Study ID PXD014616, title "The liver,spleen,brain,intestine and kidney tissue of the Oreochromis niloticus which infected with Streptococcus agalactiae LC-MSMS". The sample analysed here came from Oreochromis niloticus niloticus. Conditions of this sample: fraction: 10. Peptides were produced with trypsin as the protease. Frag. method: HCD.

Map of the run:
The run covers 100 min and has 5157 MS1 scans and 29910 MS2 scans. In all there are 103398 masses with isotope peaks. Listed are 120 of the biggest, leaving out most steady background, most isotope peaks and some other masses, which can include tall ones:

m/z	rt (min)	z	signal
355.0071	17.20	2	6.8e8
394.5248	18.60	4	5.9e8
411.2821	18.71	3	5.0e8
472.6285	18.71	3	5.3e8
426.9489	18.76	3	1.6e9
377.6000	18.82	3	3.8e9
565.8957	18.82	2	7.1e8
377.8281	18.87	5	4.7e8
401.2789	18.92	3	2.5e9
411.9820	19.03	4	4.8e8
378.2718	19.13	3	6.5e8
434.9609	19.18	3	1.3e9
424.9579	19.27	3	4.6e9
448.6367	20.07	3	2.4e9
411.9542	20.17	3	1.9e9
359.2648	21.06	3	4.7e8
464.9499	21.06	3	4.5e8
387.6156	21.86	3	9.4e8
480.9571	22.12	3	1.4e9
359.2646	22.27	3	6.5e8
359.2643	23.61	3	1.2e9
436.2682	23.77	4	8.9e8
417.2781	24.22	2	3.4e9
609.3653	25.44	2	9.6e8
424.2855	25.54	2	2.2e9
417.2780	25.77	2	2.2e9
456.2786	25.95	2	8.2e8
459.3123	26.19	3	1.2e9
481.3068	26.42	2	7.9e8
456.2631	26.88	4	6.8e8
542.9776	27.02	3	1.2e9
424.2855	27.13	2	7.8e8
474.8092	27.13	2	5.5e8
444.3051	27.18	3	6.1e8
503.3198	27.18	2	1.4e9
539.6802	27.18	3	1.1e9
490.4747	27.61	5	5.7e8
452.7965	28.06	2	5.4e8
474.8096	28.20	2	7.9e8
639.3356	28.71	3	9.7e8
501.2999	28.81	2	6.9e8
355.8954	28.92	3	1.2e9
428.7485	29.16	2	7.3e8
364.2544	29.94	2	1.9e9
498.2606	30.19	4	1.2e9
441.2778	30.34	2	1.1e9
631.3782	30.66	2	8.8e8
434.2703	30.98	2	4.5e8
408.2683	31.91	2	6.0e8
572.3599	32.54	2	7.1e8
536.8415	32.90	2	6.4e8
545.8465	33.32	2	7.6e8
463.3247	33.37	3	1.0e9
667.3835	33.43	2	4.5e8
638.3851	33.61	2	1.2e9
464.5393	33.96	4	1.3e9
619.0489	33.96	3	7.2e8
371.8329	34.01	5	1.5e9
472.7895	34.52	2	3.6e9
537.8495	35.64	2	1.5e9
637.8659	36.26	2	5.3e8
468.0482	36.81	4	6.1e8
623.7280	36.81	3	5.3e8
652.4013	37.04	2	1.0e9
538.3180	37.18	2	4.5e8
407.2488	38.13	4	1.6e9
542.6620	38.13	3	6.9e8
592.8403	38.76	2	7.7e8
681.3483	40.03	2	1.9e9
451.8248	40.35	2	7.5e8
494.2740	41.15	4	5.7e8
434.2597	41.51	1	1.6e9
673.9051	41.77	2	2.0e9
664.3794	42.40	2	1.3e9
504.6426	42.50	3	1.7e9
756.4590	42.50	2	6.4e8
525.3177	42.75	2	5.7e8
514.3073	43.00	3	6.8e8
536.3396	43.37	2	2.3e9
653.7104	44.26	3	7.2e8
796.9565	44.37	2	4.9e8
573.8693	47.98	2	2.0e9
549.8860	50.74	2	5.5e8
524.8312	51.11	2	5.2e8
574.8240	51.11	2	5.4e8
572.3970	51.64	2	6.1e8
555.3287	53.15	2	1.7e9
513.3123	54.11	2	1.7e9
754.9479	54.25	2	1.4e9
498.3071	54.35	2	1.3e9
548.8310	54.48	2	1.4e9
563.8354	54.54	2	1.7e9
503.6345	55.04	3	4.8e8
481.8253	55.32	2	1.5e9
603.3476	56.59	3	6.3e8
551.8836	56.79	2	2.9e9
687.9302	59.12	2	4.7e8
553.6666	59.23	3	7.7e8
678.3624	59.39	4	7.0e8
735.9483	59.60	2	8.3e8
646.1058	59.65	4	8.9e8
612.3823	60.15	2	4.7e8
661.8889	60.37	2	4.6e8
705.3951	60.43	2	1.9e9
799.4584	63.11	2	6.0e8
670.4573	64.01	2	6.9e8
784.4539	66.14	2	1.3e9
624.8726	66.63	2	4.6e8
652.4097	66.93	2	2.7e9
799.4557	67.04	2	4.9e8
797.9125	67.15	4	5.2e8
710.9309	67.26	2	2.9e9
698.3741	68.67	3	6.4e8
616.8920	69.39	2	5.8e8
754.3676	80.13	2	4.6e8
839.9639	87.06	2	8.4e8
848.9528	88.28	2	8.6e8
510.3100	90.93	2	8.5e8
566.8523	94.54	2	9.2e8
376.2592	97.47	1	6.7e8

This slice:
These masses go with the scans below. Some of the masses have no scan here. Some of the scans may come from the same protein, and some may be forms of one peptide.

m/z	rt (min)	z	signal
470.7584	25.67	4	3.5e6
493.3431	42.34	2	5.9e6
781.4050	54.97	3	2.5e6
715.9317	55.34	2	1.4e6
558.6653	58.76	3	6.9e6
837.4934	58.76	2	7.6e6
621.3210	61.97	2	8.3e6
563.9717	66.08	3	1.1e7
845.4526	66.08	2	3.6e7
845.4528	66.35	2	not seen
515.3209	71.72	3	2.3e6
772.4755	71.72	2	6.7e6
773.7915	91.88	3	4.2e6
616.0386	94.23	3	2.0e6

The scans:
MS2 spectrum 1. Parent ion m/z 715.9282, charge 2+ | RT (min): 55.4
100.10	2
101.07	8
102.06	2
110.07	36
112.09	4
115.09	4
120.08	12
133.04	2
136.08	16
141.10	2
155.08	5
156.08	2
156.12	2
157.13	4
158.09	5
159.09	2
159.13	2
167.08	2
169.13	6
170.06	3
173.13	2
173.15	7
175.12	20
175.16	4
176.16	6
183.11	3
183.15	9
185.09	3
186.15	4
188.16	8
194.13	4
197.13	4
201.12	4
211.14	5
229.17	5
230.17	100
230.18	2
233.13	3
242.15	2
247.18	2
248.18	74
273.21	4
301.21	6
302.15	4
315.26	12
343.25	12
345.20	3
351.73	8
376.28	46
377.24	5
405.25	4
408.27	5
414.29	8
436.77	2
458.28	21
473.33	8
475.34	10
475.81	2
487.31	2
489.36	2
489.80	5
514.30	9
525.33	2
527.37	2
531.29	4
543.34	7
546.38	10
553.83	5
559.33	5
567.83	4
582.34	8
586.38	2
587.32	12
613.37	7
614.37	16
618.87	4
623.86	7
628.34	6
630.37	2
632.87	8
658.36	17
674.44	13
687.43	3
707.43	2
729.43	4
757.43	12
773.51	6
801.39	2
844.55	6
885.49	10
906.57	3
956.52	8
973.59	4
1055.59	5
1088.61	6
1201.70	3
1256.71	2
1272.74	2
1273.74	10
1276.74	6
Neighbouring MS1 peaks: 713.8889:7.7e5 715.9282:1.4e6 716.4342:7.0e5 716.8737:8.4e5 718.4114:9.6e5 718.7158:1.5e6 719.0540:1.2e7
Best match: [TMT6plex]-LDEAVQAVK[TMT6plex], strong, 90%
Peak labels: y1 = 376.28 | y2 = 475.34 | y3 = 546.38 | y4 = 674.44 | y5 = 773.51 | y6 = 844.55 | y7 = 973.59 | y8 = 1088.61 | b1 = 343.25 | b2 = 458.28 | b3 = 587.32 | b4 = 658.36 | b5 = 757.43 | b6 = 885.49 | b7 = 956.52 | b8 = 1055.59 | a1 = 315.26 | a3 = 559.33 | a4 = 630.37 | a5 = 729.43 | prec-NH3++ = 707.43 | Q immonium = 101.07 | E immonium = 102.06 | intact tag = 230.17

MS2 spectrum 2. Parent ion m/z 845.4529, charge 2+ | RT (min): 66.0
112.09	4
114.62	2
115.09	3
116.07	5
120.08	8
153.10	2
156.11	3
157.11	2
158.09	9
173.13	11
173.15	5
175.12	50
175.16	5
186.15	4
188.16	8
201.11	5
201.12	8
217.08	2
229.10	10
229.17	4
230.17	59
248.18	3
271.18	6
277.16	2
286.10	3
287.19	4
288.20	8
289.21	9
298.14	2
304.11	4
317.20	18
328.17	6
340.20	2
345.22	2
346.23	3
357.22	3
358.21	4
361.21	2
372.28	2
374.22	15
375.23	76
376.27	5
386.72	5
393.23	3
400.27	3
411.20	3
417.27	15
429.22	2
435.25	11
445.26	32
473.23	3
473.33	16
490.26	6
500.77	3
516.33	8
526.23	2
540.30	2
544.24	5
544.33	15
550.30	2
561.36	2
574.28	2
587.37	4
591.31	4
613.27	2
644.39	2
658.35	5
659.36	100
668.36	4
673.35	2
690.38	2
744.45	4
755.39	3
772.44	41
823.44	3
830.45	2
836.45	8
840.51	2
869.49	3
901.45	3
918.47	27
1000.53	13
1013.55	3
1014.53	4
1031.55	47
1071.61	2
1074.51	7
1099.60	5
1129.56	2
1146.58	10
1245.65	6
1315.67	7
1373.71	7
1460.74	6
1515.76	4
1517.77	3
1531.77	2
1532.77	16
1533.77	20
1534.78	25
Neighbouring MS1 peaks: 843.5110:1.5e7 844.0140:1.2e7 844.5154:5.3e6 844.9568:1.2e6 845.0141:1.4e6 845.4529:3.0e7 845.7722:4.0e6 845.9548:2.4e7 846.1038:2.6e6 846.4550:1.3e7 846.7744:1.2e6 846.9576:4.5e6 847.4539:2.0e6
Best match: [TMT6plex]-SGAVDLPMVTDSIR, very strong, 99%
Peak labels: y1 = 175.12 | y2 = 288.20 | y3 = 375.23 | y4 = 490.26 | y5 = 591.31 | y6 = 690.38 | y8 = 918.47 | y9 = 1031.55 | y10 = 1146.58 | y11 = 1245.65 | y13 = 1373.71 | b1 = 317.20 | b2 = 374.22 | b3 = 445.26 | b4 = 544.33 | b5 = 659.36 | b6 = 772.44 | b7 = 869.49 | b8 = 1000.53 | b9 = 1099.60 | b11 = 1315.67 | y1-H2O = 157.11 | y1-NH3 = 158.09 | y2-NH3 = 271.18 | y3-H2O = 357.22 | y3-NH3 = 358.21 | y4-NH3 = 473.23 | y5-NH3 = 574.28 | y6-NH3 = 673.35 | y8-NH3 = 901.45 | y9-H2O = 1013.55 | y9-NH3 = 1014.53 | y10-NH3 = 1129.56 | a1 = 289.21 | a2 = 346.23 | a3 = 417.27 | a4 = 516.33 | a6 = 744.45 | a9 = 1071.61 | prec-H2O++ = 836.45 | internal VT-CO = 173.13 | internal PM-CO = 201.11 | internal VT = 201.12 | internal TD = 217.08 | internal PM = 229.10 | internal TDS-H2O = 286.10 | internal TDS = 304.11 | internal PMV = 328.17 | internal PMVT = 429.22 | internal PMVTD = 544.24 | R-NH3 immonium = 112.09 | intact tag = 230.17

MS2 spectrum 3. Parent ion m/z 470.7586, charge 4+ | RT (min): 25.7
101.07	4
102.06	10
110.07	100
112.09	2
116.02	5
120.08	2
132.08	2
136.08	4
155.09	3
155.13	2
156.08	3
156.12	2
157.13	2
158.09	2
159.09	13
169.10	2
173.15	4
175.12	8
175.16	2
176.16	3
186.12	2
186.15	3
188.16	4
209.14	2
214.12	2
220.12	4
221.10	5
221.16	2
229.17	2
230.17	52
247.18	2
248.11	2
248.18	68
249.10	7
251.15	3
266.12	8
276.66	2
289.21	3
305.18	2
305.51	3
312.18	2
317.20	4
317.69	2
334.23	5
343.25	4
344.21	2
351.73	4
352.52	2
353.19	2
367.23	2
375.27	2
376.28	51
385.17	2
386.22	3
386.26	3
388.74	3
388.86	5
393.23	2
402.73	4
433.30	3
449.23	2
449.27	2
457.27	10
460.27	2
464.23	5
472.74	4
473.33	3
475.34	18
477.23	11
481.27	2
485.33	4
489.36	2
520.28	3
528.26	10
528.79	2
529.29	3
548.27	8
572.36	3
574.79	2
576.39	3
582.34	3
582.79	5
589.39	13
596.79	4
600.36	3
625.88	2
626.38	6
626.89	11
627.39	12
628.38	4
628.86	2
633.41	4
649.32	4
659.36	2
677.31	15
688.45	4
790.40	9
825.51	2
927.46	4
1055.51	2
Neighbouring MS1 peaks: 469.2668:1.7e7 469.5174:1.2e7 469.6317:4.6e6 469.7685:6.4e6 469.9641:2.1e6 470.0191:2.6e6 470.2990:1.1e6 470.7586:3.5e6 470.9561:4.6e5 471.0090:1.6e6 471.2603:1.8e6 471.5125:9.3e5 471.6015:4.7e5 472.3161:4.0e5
Best match: [TMT6plex]-SC[Carbamidomethyl]AELHQHVNVK[TMT6plex], very strong, 99%
Peak labels: y1 = 376.28 | y2 = 475.34 | y3 = 589.39 | y4 = 688.45 | y5 = 825.51 | b1 = 317.20 | b2 = 477.23 | b3 = 548.27 | b4 = 677.31 | b5 = 790.40 | b6 = 927.46 | b6++ = 464.23 | b7 = 1055.51 | b7++ = 528.26 | b8++ = 596.79 | y3-NH3 = 572.36 | a1 = 289.21 | a2 = 449.23 | a3 = 520.28 | a4 = 649.32 | internal VN-CO = 186.12 | internal VN = 214.12 | internal LH = 251.15 | internal HQ = 266.12 | Q immonium = 101.07 | E immonium = 102.06 | H immonium = 110.07 | intact tag = 230.17

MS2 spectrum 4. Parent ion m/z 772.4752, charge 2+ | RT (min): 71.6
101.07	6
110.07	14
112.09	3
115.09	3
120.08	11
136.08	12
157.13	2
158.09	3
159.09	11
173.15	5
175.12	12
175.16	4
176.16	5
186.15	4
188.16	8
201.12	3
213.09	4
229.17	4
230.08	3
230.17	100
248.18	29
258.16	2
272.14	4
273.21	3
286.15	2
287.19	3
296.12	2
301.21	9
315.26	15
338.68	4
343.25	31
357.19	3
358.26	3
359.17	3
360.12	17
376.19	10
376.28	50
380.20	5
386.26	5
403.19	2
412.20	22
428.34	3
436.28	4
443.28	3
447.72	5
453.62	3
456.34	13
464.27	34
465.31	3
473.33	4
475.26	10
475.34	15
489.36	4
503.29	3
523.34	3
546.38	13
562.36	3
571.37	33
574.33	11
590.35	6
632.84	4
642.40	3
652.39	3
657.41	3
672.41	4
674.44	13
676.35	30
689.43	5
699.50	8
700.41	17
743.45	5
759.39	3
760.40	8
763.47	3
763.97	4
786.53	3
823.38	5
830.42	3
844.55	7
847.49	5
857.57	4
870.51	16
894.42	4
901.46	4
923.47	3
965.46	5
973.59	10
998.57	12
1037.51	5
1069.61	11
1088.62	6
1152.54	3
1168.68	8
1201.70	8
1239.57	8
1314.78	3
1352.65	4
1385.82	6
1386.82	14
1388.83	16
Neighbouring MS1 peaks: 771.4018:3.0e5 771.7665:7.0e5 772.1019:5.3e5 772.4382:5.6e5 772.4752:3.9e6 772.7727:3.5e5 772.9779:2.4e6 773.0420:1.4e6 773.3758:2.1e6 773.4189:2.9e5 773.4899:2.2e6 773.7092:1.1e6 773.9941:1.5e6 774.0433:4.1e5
Against scan 1, this peptide measures about 113.09 Da heavier. Recurring here: scan 1's b1, y1, y2, y3, y4, y6, y7 and y8. Moved by the same mass: scan 1's b2 to 571.37 (b3 here), b3 to 700.41 (b4 here), b5 to 870.51 (b6 here), b6 to 998.57 (b7 here), b7 to 1069.61 (b8 here).
Best match: [TMT6plex]-LLDEAVQAVK[TMT6plex], very strong, 99%
Peak labels: y1 = 376.28 | y2 = 475.34 | y3 = 546.38 | y4 = 674.44 | y6 = 844.55 | y7 = 973.59 | y8 = 1088.62 | y9 = 1201.70 | b1 = 343.25 | b2 = 456.34 | b3 = 571.37 | b4 = 700.41 | b6 = 870.51 | b7 = 998.57 | b8 = 1069.61 | b9 = 1168.68 | y1-H2O = 358.26 | y4-NH3 = 657.41 | a1 = 315.26 | a2 = 428.34 | a4 = 672.41 | prec-H2O++ = 763.47 | prec-NH3++ = 763.97 | Q immonium = 101.07 | intact tag = 230.17

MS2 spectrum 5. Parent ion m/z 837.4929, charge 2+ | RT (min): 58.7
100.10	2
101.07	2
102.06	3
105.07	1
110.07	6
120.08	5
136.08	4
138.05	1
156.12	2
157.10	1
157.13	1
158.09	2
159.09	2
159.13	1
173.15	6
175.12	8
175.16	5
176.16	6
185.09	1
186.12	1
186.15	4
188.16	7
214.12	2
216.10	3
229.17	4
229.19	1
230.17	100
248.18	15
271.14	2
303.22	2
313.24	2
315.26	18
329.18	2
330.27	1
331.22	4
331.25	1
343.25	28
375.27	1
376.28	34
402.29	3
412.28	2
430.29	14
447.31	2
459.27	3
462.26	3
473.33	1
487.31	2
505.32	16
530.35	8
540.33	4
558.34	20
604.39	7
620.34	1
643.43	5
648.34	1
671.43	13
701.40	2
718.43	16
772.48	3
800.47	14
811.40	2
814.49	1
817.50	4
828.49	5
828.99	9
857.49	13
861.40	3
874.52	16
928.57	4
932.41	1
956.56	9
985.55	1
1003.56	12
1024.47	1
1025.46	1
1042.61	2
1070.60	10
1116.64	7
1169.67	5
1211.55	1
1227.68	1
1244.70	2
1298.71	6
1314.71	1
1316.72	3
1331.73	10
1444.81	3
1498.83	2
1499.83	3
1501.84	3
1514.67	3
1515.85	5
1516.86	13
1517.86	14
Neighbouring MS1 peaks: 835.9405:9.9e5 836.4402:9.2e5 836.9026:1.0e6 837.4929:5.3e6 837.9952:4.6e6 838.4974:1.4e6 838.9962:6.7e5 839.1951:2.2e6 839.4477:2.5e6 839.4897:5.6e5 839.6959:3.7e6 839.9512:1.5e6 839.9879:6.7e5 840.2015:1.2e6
Best match: [TMT6plex]-LSQLEGVNVEK[TMT6plex], very strong, 99%
Peak labels: y1 = 376.28 | y2 = 505.32 | y3 = 604.39 | y4 = 718.43 | y5 = 817.50 | y6 = 874.52 | y7 = 1003.56 | y8 = 1116.64 | y9 = 1244.70 | y10 = 1331.73 | b1 = 343.25 | b2 = 430.29 | b3 = 558.34 | b4 = 671.43 | b5 = 800.47 | b6 = 857.49 | b7 = 956.56 | b8 = 1070.60 | b9 = 1169.67 | b10 = 1298.71 | y2-H2O = 487.31 | y4-NH3 = 701.40 | y7-H2O = 985.55 | y9-NH3 = 1227.68 | y10-NH3 = 1314.71 | b2-H2O = 412.28 | b3-H2O = 540.33 | a1 = 315.26 | a2 = 402.29 | a3 = 530.35 | a4 = 643.43 | a5 = 772.48 | a7 = 928.57 | a8 = 1042.61 | prec-H2O++ = 828.49 | prec-NH3++ = 828.99 | internal GV = 157.10 | internal VN-CO = 186.12 | internal VN = 214.12 | internal SQ = 216.10 | internal GVN = 271.14 | internal SQL = 329.18 | Q immonium = 101.07 | E immonium = 102.06 | intact tag = 230.17

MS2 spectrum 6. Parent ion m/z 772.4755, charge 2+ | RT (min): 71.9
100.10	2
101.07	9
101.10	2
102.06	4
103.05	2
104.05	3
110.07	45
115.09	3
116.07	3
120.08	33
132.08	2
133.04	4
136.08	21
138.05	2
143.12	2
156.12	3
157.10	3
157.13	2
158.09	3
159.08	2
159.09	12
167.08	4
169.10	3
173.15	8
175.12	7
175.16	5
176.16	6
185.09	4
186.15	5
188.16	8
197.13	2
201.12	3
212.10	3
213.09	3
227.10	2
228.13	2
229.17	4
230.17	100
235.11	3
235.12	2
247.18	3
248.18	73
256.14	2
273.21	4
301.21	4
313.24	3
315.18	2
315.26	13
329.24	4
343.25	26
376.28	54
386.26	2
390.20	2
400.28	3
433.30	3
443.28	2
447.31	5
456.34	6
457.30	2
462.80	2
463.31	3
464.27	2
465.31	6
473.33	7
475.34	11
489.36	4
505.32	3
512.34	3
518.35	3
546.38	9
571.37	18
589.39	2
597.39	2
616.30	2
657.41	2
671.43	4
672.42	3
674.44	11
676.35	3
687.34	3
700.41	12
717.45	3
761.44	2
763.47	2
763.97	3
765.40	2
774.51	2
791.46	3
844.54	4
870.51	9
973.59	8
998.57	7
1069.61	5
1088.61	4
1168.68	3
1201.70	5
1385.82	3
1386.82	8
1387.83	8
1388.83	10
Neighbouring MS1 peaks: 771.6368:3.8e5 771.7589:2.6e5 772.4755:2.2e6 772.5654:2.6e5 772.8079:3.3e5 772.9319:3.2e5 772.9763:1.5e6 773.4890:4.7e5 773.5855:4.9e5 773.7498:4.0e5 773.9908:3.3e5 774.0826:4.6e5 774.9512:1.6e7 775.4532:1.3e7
The same precursor as scan 4 and at about the same time. Recurring here: that scan's y1, y2, y3, y4, y6, y7, y8 and y9.
Best match: [TMT6plex]-LLDEAVQAVK[TMT6plex], very strong, 99%
Peak labels: y1 = 376.28 | y2 = 475.34 | y3 = 546.38 | y4 = 674.44 | y6 = 844.54 | y7 = 973.59 | y8 = 1088.61 | y9 = 1201.70 | b1 = 343.25 | b2 = 456.34 | b3 = 571.37 | b4 = 700.41 | b6 = 870.51 | b7 = 998.57 | b8 = 1069.61 | b9 = 1168.68 | y4-NH3 = 657.41 | a1 = 315.26 | a4 = 672.42 | prec-H2O++ = 763.47 | Q immonium = 101.07 | E immonium = 102.06 | intact tag = 230.17 | prec-H2O++ M+1 = 763.97

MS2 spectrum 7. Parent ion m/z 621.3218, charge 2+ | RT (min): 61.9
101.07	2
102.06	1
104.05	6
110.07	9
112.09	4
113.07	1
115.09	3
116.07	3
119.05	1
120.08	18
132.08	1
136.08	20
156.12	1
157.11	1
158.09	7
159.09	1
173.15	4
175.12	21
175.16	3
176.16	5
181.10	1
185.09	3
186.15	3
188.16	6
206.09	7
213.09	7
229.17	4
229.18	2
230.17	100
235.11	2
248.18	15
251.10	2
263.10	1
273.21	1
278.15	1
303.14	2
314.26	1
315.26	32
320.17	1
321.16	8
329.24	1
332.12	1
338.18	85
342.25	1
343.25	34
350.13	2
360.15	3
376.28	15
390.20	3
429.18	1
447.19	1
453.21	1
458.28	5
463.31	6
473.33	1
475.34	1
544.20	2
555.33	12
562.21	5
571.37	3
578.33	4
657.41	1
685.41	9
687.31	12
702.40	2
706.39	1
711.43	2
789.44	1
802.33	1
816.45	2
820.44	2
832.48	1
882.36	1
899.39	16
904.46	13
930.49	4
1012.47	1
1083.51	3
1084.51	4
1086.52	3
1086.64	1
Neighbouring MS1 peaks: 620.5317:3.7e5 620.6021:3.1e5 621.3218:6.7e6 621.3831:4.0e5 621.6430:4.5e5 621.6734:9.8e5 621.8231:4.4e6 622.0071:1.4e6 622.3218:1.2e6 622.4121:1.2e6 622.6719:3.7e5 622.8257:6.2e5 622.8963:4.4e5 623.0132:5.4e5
Best match: none found
Part of the spectrum fits: [TMT6plex]-IDLNMNINQDSK[TMT6plex] (3+, m/z 621.67): y1 = 376.28 | b2 = 458.28 | y2 = 463.31 | b3 = 571.37 | y3 = 578.33 | b4 = 685.41 | y4 = 706.39 | b5 = 816.45 | y5 = 820.44 | b6 = 930.49

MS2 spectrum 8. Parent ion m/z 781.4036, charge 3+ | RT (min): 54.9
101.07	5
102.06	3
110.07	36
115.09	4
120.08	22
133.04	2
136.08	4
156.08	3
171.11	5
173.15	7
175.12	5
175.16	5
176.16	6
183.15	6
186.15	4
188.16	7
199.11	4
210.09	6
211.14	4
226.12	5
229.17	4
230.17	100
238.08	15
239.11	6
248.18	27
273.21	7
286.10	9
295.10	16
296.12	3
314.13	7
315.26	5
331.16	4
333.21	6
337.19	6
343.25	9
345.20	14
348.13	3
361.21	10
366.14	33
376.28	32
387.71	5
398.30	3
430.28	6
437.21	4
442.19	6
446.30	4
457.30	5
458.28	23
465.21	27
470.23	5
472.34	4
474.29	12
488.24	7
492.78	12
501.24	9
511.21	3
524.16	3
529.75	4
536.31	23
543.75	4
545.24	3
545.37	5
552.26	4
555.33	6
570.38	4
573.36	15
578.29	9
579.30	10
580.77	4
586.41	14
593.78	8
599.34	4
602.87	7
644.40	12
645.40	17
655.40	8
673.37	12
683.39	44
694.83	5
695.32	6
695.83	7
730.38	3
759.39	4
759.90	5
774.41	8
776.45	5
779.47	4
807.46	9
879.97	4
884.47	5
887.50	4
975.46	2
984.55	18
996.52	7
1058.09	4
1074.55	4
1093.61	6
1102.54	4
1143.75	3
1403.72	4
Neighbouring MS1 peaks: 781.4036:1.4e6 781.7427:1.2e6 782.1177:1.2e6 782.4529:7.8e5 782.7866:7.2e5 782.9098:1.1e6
Best match: [TMT6plex]-DLPQPTDQSFPLTHC[Carbamidomethyl]K[TMT6plex], strong, 90%
Peak labels: y1 = 376.28 | y2 = 536.31 | y3 = 673.37 | y3++ = 337.19 | y4 = 774.41 | y4++ = 387.71 | y5 = 887.50 | y6 = 984.55 | y6++ = 492.78 | b1 = 345.20 | b2 = 458.28 | b3 = 555.33 | b4 = 683.39 | b7 = 996.52 | b15-NH3++ = 975.46 | a2 = 430.28 | a4 = 655.40 | internal PTD-H2O = 296.12 | internal PTD = 314.13 | internal QPTD = 442.19 | Q immonium = 101.07 | H immonium = 110.07 | F immonium = 120.08 | C(cam) immonium = 133.04 | intact tag = 230.17

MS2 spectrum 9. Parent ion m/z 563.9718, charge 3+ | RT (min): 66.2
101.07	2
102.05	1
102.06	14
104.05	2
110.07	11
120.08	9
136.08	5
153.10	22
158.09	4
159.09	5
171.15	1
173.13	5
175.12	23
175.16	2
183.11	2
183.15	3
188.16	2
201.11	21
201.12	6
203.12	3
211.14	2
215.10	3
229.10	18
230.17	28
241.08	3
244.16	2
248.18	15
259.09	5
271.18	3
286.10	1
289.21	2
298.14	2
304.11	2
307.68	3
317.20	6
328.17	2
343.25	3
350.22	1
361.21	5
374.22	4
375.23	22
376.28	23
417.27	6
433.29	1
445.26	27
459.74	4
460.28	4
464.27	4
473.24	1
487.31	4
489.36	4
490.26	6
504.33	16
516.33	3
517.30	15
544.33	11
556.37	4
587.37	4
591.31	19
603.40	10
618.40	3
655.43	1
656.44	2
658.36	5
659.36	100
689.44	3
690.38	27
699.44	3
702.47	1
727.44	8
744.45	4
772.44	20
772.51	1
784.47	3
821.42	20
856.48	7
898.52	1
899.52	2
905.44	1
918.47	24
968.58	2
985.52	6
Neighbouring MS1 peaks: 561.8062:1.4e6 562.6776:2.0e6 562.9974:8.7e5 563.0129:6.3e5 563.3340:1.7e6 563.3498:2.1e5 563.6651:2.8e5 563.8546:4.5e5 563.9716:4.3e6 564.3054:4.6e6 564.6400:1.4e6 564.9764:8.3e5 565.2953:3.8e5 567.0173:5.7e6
The same neutral mass as scan 2, in a different charge state and at about the same time. The peaks in common include scan 2's b5, b6, y1, y3, y4, y5, y6 and y8.
Best match: [TMT6plex]-SGAVDLPMVTDSIR, very strong, 99%
Peak labels: y1 = 175.12 | y3 = 375.23 | y4 = 490.26 | y5 = 591.31 | y6 = 690.38 | y7 = 821.42 | y8 = 918.47 | y8++ = 459.74 | b1 = 317.20 | b2 = 374.22 | b3 = 445.26 | b4 = 544.33 | b5 = 659.36 | b6 = 772.44 | y1-NH3 = 158.09 | y2-NH3 = 271.18 | y4-NH3 = 473.24 | a1 = 289.21 | a3 = 417.27 | a4 = 516.33 | a6 = 744.45 | internal VT-CO = 173.13 | internal VT-H2O = 183.11 | internal LP-CO = 183.15 | internal PM-CO = 201.11 | internal VT = 201.12 | internal LP = 211.14 | internal VD = 215.10 | internal PM = 229.10 | internal TDS-H2O = 286.10 | internal TDS = 304.11 | internal PMV = 328.17 | M immonium = 104.05 | intact tag = 230.17
Likely interfering peptide: [TMT6plex]-GIVGVENVAELK[TMT6plex] (3+, m/z 562.68): y1 = 376.28 | y2 = 489.36 | b4 = 556.37 | y3 = 618.40 | b5 = 655.43 | y4 = 689.44 | b7 = 898.52

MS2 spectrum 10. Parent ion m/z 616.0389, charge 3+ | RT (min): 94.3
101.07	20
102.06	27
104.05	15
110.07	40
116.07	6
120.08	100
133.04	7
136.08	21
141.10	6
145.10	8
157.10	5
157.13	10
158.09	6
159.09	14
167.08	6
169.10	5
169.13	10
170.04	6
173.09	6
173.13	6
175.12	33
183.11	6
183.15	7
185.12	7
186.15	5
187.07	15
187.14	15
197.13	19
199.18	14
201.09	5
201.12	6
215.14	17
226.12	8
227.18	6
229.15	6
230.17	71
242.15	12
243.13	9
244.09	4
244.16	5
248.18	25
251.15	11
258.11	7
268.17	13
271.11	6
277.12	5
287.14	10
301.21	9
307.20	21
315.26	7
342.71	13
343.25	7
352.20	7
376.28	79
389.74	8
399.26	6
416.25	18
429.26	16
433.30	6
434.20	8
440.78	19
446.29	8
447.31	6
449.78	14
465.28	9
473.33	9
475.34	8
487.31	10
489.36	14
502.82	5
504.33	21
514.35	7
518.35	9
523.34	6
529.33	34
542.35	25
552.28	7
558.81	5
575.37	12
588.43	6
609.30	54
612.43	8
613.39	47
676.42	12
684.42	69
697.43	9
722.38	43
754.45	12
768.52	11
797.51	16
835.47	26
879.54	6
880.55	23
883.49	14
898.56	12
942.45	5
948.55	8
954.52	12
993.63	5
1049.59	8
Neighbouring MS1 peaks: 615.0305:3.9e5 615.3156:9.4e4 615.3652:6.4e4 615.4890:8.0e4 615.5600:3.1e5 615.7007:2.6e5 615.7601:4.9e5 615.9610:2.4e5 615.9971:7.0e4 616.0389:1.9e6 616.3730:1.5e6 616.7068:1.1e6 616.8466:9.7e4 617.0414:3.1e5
Best match: [TMT6plex]-AQLAAITLIIGTFER, very strong, 99%
Peak labels: y1 = 175.12 | y3++ = 226.12 | y4 = 552.28 | y5 = 609.30 | y6 = 722.38 | y7 = 835.47 | y8 = 948.55 | y9 = 1049.59 | b1 = 301.21 | b2 = 429.26 | b3 = 542.35 | b4 = 613.39 | b5 = 684.42 | b6 = 797.51 | b7 = 898.56 | y1-NH3 = 158.09 | y2-NH3 = 287.14 | y3-NH3 = 434.20 | b7-H2O = 880.55 | b8-H2O = 993.63 | a3 = 514.35 | internal AITL = 399.26 | Q immonium = 101.07 | E immonium = 102.06 | F immonium = 120.08 | intact tag = 230.17

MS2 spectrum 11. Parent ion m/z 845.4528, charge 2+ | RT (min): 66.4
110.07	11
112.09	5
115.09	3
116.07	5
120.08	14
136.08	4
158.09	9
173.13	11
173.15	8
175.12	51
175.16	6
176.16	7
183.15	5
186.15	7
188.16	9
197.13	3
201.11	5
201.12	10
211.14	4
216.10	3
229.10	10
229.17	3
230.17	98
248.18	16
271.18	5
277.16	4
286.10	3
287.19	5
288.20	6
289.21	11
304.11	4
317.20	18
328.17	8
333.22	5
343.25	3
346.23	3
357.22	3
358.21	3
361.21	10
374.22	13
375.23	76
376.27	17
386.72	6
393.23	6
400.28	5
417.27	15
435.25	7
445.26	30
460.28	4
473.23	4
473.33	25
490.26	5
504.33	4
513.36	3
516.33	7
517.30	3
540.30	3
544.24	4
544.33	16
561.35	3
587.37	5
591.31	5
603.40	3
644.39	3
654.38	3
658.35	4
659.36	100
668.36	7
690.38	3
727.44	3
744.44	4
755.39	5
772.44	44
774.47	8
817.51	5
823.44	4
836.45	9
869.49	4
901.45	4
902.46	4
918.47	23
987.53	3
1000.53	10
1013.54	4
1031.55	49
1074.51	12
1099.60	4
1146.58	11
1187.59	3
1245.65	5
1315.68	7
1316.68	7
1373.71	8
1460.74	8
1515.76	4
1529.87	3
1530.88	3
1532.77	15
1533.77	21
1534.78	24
The same precursor as scan 2 and at about the same time. Shared peaks include that scan's y4, y5, y6, y8, y9, y10, y11 and y13.
Best match: [TMT6plex]-SGAVDLPMVTDSIR, very strong, 99%
Peak labels: y1 = 175.12 | y2 = 288.20 | y3 = 375.23 | y4 = 490.26 | y5 = 591.31 | y6 = 690.38 | y8 = 918.47 | y9 = 1031.55 | y10 = 1146.58 | y11 = 1245.65 | y12 = 1316.68 | y13 = 1373.71 | b1 = 317.20 | b2 = 374.22 | b3 = 445.26 | b4 = 544.33 | b5 = 659.36 | b6 = 772.44 | b7 = 869.49 | b8 = 1000.53 | b9 = 1099.60 | b11 = 1315.68 | y1-NH3 = 158.09 | y2-NH3 = 271.18 | y3-H2O = 357.22 | y3-NH3 = 358.21 | y4-NH3 = 473.23 | y8-NH3 = 901.45 | y9-H2O = 1013.54 | a1 = 289.21 | a2 = 346.23 | a3 = 417.27 | a4 = 516.33 | a6 = 744.44 | prec-H2O++ = 836.45 | internal VT-CO = 173.13 | internal LP-CO = 183.15 | internal PM-CO = 201.11 | internal VT = 201.12 | internal LP = 211.14 | internal PM = 229.10 | internal TDS-H2O = 286.10 | internal TDS = 304.11 | internal PMV = 328.17 | internal PMVTD = 544.24 | R-NH3 immonium = 112.09 | intact tag = 230.17

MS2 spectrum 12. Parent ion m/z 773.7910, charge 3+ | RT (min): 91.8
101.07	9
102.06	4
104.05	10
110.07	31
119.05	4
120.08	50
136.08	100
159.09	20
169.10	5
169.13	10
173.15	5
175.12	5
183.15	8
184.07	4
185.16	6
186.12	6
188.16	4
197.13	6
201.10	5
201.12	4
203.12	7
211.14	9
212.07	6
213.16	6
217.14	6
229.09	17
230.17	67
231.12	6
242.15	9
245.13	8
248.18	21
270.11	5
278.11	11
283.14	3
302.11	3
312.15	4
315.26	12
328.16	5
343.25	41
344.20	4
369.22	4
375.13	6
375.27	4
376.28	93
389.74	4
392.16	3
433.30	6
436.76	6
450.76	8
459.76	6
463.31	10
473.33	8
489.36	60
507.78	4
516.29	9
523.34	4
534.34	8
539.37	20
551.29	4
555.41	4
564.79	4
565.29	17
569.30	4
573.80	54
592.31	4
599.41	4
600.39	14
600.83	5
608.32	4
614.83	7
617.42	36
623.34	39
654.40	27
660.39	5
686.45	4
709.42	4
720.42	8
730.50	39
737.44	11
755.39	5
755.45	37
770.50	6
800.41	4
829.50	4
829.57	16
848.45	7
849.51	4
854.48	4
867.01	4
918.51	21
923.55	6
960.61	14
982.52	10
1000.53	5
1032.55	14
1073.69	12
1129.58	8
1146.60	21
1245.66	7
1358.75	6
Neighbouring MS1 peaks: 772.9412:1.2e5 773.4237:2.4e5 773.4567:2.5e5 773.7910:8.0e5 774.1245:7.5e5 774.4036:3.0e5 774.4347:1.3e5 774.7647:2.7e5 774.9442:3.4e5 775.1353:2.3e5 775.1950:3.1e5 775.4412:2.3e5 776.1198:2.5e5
Best match: [TMT6plex]-IPVDTYNNVLMVLQLK[TMT6plex] selected as M+1, very strong, 99%
Peak labels: y1 = 376.28 | y2 = 489.36 | y3 = 617.42 | y4 = 730.50 | y5 = 829.57 | y6 = 960.61 | y7 = 1073.69 | b1 = 343.25 | b3 = 539.37 | b4 = 654.40 | b5 = 755.45 | b6 = 918.51 | b7 = 1032.55 | b8 = 1146.60 | b9 = 1245.66 | b10 = 1358.75 | y3-H2O = 599.41 | y3-NH3 = 600.39 | b5-H2O = 737.44 | b8-NH3 = 1129.58 | a1 = 315.26 | internal PV-CO = 169.13 | internal VL-CO = 185.16 | internal PV = 197.13 | internal NN-CO = 201.10 | internal MV-CO = 203.12 | internal VL = 213.16 | internal LM-CO = 217.14 | internal NN = 229.09 | internal MV = 231.12 | internal LQ = 242.15 | internal LM = 245.13 | internal YN = 278.11 | internal PVD = 312.15 | internal NNV = 328.16 | internal VLM = 344.20 | internal YNN = 392.16 | Q immonium = 101.07 | M immonium = 104.05 | Y immonium = 136.08 | intact tag = 230.17

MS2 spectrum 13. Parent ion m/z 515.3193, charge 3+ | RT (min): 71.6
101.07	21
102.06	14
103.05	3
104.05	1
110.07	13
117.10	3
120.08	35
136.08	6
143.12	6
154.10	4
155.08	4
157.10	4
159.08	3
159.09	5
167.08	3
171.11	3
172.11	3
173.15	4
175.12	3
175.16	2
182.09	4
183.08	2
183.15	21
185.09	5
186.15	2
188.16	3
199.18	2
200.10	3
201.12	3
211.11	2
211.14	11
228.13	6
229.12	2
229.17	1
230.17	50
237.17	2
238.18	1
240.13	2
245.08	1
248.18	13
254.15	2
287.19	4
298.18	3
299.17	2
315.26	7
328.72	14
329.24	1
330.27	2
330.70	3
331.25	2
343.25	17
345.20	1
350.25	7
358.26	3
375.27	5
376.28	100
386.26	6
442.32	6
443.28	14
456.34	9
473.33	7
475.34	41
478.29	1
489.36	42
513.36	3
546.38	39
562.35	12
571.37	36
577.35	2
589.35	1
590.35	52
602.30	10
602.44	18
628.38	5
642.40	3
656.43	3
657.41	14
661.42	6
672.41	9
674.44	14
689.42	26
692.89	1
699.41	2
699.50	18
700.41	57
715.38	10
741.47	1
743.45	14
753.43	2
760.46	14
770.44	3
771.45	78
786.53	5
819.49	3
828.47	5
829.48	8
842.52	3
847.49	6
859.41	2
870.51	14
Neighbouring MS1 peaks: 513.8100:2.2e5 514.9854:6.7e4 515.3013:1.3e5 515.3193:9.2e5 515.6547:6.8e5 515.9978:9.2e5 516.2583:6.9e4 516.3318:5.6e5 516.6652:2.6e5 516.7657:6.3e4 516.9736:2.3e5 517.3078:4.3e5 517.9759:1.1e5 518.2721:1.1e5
Same neutral mass as scan 4, in a different charge state and at about the same time. Recurring here: that scan's b2, b3, b4, b6, y1, y2, y3 and y4.
Best match: [TMT6plex]-LLDEAVQAVK[TMT6plex], very strong, 99%
Peak labels: y1 = 376.28 | y2 = 475.34 | y2++ = 238.18 | y3 = 546.38 | y4 = 674.44 | b1 = 343.25 | b2 = 456.34 | b3 = 571.37 | b4 = 700.41 | b5 = 771.45 | b6 = 870.51 | y1-H2O = 358.26 | y4-H2O = 656.43 | y4-NH3 = 657.41 | b5-H2O = 753.43 | a1 = 315.26 | a4 = 672.41 | a5 = 743.45 | a6 = 842.52 | internal AV-CO = 143.12 | internal AV = 171.11 | internal QA-CO = 172.11 | internal QA = 200.10 | internal LD-CO = 201.12 | internal VQ = 228.13 | internal LD = 229.12 | internal DE = 245.08 | internal AVQ = 299.17 | Q immonium = 101.07 | E immonium = 102.06 | intact tag = 230.17

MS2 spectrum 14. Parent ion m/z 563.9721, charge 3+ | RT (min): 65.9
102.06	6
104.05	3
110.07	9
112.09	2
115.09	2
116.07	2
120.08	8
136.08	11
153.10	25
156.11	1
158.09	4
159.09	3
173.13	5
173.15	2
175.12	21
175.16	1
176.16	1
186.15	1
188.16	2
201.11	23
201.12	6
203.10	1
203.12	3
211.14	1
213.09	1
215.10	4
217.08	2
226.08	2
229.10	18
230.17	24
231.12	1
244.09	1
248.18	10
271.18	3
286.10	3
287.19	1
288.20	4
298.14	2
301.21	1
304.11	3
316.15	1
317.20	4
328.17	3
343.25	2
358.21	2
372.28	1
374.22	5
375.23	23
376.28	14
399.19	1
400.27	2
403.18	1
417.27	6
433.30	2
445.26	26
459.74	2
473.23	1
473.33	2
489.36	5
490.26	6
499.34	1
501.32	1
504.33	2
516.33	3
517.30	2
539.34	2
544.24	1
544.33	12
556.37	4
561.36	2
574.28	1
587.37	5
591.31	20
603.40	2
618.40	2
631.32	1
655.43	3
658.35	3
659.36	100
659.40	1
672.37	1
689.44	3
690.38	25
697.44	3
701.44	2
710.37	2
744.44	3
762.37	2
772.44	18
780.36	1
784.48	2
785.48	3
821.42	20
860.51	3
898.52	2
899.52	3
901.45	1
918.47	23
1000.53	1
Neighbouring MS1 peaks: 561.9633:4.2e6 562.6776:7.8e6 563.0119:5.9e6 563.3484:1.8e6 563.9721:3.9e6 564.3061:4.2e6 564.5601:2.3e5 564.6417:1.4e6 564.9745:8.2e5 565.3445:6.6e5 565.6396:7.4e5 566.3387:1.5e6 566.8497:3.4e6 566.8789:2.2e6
The same precursor as scan 9 and at about the same time. Shared peaks include scan 9's y1, y3, y4, y5, y6, y7, y8 and y8++.
Best match: [TMT6plex]-SGAVDLPMVTDSIR, very strong, 99%
Peak labels: y1 = 175.12 | y2 = 288.20 | y3 = 375.23 | y4 = 490.26 | y5 = 591.31 | y6 = 690.38 | y7 = 821.42 | y8 = 918.47 | y8++ = 459.74 | b1 = 317.20 | b2 = 374.22 | b3 = 445.26 | b4 = 544.33 | b5 = 659.36 | b6 = 772.44 | b8 = 1000.53 | y1-NH3 = 158.09 | y2-NH3 = 271.18 | y3-NH3 = 358.21 | y4-NH3 = 473.23 | y5-NH3 = 574.28 | y6-H2O = 672.37 | y8-NH3 = 901.45 | a3 = 417.27 | a4 = 516.33 | a6 = 744.44 | internal VT-CO = 173.13 | internal PM-CO = 201.11 | internal VT = 201.12 | internal MV-CO = 203.12 | internal LP = 211.14 | internal VD = 215.10 | internal TD = 217.08 | internal PM = 229.10 | internal MV = 231.12 | internal TDS-H2O = 286.10 | internal VTD-H2O = 298.14 | internal TDS = 304.11 | internal VTD = 316.15 | internal PMV = 328.17 | internal VTDS = 403.18 | internal PMVTD = 544.24 | M immonium = 104.05 | R-NH3 immonium = 112.09 | intact tag = 230.17
Likely interfering peptide: [TMT6plex]-GIVGVENVAELK[TMT6plex] (3+, m/z 562.68): y1 = 376.28 | b2 = 400.27 | y2 = 489.36 | b3 = 499.34 | b4 = 556.37 | y3 = 618.40 | b5 = 655.43 | y4 = 689.44 | b6 = 784.48 | b7 = 898.52

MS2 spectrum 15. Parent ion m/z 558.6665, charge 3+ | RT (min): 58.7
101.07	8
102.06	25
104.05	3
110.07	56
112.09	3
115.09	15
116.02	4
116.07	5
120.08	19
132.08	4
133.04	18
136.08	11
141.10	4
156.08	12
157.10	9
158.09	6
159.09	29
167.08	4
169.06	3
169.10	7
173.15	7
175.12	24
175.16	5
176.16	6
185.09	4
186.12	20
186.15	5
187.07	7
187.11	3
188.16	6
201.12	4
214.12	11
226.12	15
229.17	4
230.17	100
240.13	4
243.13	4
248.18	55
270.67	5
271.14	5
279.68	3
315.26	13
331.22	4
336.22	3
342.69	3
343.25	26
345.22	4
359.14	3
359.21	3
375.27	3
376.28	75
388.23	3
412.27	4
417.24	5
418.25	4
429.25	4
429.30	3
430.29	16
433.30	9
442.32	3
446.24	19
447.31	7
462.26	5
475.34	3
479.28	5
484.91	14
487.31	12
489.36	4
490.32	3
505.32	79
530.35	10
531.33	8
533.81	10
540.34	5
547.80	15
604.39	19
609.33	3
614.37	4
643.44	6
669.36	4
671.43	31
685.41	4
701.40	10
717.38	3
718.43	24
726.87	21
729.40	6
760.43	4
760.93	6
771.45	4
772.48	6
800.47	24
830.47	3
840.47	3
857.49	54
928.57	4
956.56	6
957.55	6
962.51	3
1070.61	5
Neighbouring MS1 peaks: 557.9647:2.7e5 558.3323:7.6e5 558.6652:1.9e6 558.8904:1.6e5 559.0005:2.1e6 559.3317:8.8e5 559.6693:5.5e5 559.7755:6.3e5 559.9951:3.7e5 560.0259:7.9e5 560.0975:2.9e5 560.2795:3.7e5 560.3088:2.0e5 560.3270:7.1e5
The same neutral mass as scan 5, in a different charge state and at about the same time. Recurring here: that scan's b5, b6, b7, b8, y1, y2, y3 and y4.
Best match: [TMT6plex]-LSQLEGVNVEK[TMT6plex], very strong, 99%
Peak labels: y1 = 376.28 | y2 = 505.32 | y3 = 604.39 | y4 = 718.43 | b1 = 343.25 | b2 = 430.29 | b4 = 671.43 | b5 = 800.47 | b6 = 857.49 | b7 = 956.56 | b8 = 1070.61 | y2-H2O = 487.31 | y4-NH3 = 701.40 | y6-NH3++ = 429.25 | b2-H2O = 412.27 | b3-H2O = 540.34 | b6-NH3 = 840.47 | a1 = 315.26 | a3 = 530.35 | a4 = 643.44 | a5 = 772.48 | a7 = 928.57 | internal GVN = 271.14 | Q immonium = 101.07 | E immonium = 102.06 | intact tag = 230.17

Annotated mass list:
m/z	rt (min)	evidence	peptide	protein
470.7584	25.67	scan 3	[TMT6plex]-SC[Carbamidomethyl]AELHQHVNVK[TMT6plex]	VPS35
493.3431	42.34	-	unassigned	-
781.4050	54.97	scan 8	[TMT6plex]-DLPQPTDQSFPLTHC[Carbamidomethyl]K[TMT6plex]	ITGB1
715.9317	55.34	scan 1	[TMT6plex]-LDEAVQAVK[TMT6plex]	VPS35
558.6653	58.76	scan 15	[TMT6plex]-LSQLEGVNVEK[TMT6plex]	VPS35
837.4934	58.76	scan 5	[TMT6plex]-LSQLEGVNVEK[TMT6plex]	VPS35
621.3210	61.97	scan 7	unassigned	-
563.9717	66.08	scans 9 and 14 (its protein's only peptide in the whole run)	[TMT6plex]-SGAVDLPMVTDSIR	Caldesmon 1b (I3KJ24) (rests on one peptide)
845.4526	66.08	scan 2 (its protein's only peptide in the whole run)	[TMT6plex]-SGAVDLPMVTDSIR	Caldesmon 1b (I3KJ24) (rests on one peptide)
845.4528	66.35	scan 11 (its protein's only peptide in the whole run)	[TMT6plex]-SGAVDLPMVTDSIR	Caldesmon 1b (I3KJ24) (rests on one peptide)
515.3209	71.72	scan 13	[TMT6plex]-LLDEAVQAVK[TMT6plex]	VPS35
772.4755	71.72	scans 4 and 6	[TMT6plex]-LLDEAVQAVK[TMT6plex]	VPS35
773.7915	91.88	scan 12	[TMT6plex]-IPVDTYNNVLMVLQLK[TMT6plex] selected as M+1	VPS35
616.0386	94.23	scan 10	[TMT6plex]-AQLAAITLIIGTFER	VPS35

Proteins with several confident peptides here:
- Scans 1, 3, 4, 5, 6, 10, 12, 13 and 15: 6 peptides of Vacuolar protein sorting-associated protein 35 (VPS35, I3JD66). These scans cover residues 15-24, 229-239, 287-298, 406-421 and 625-639 of its 798 residues.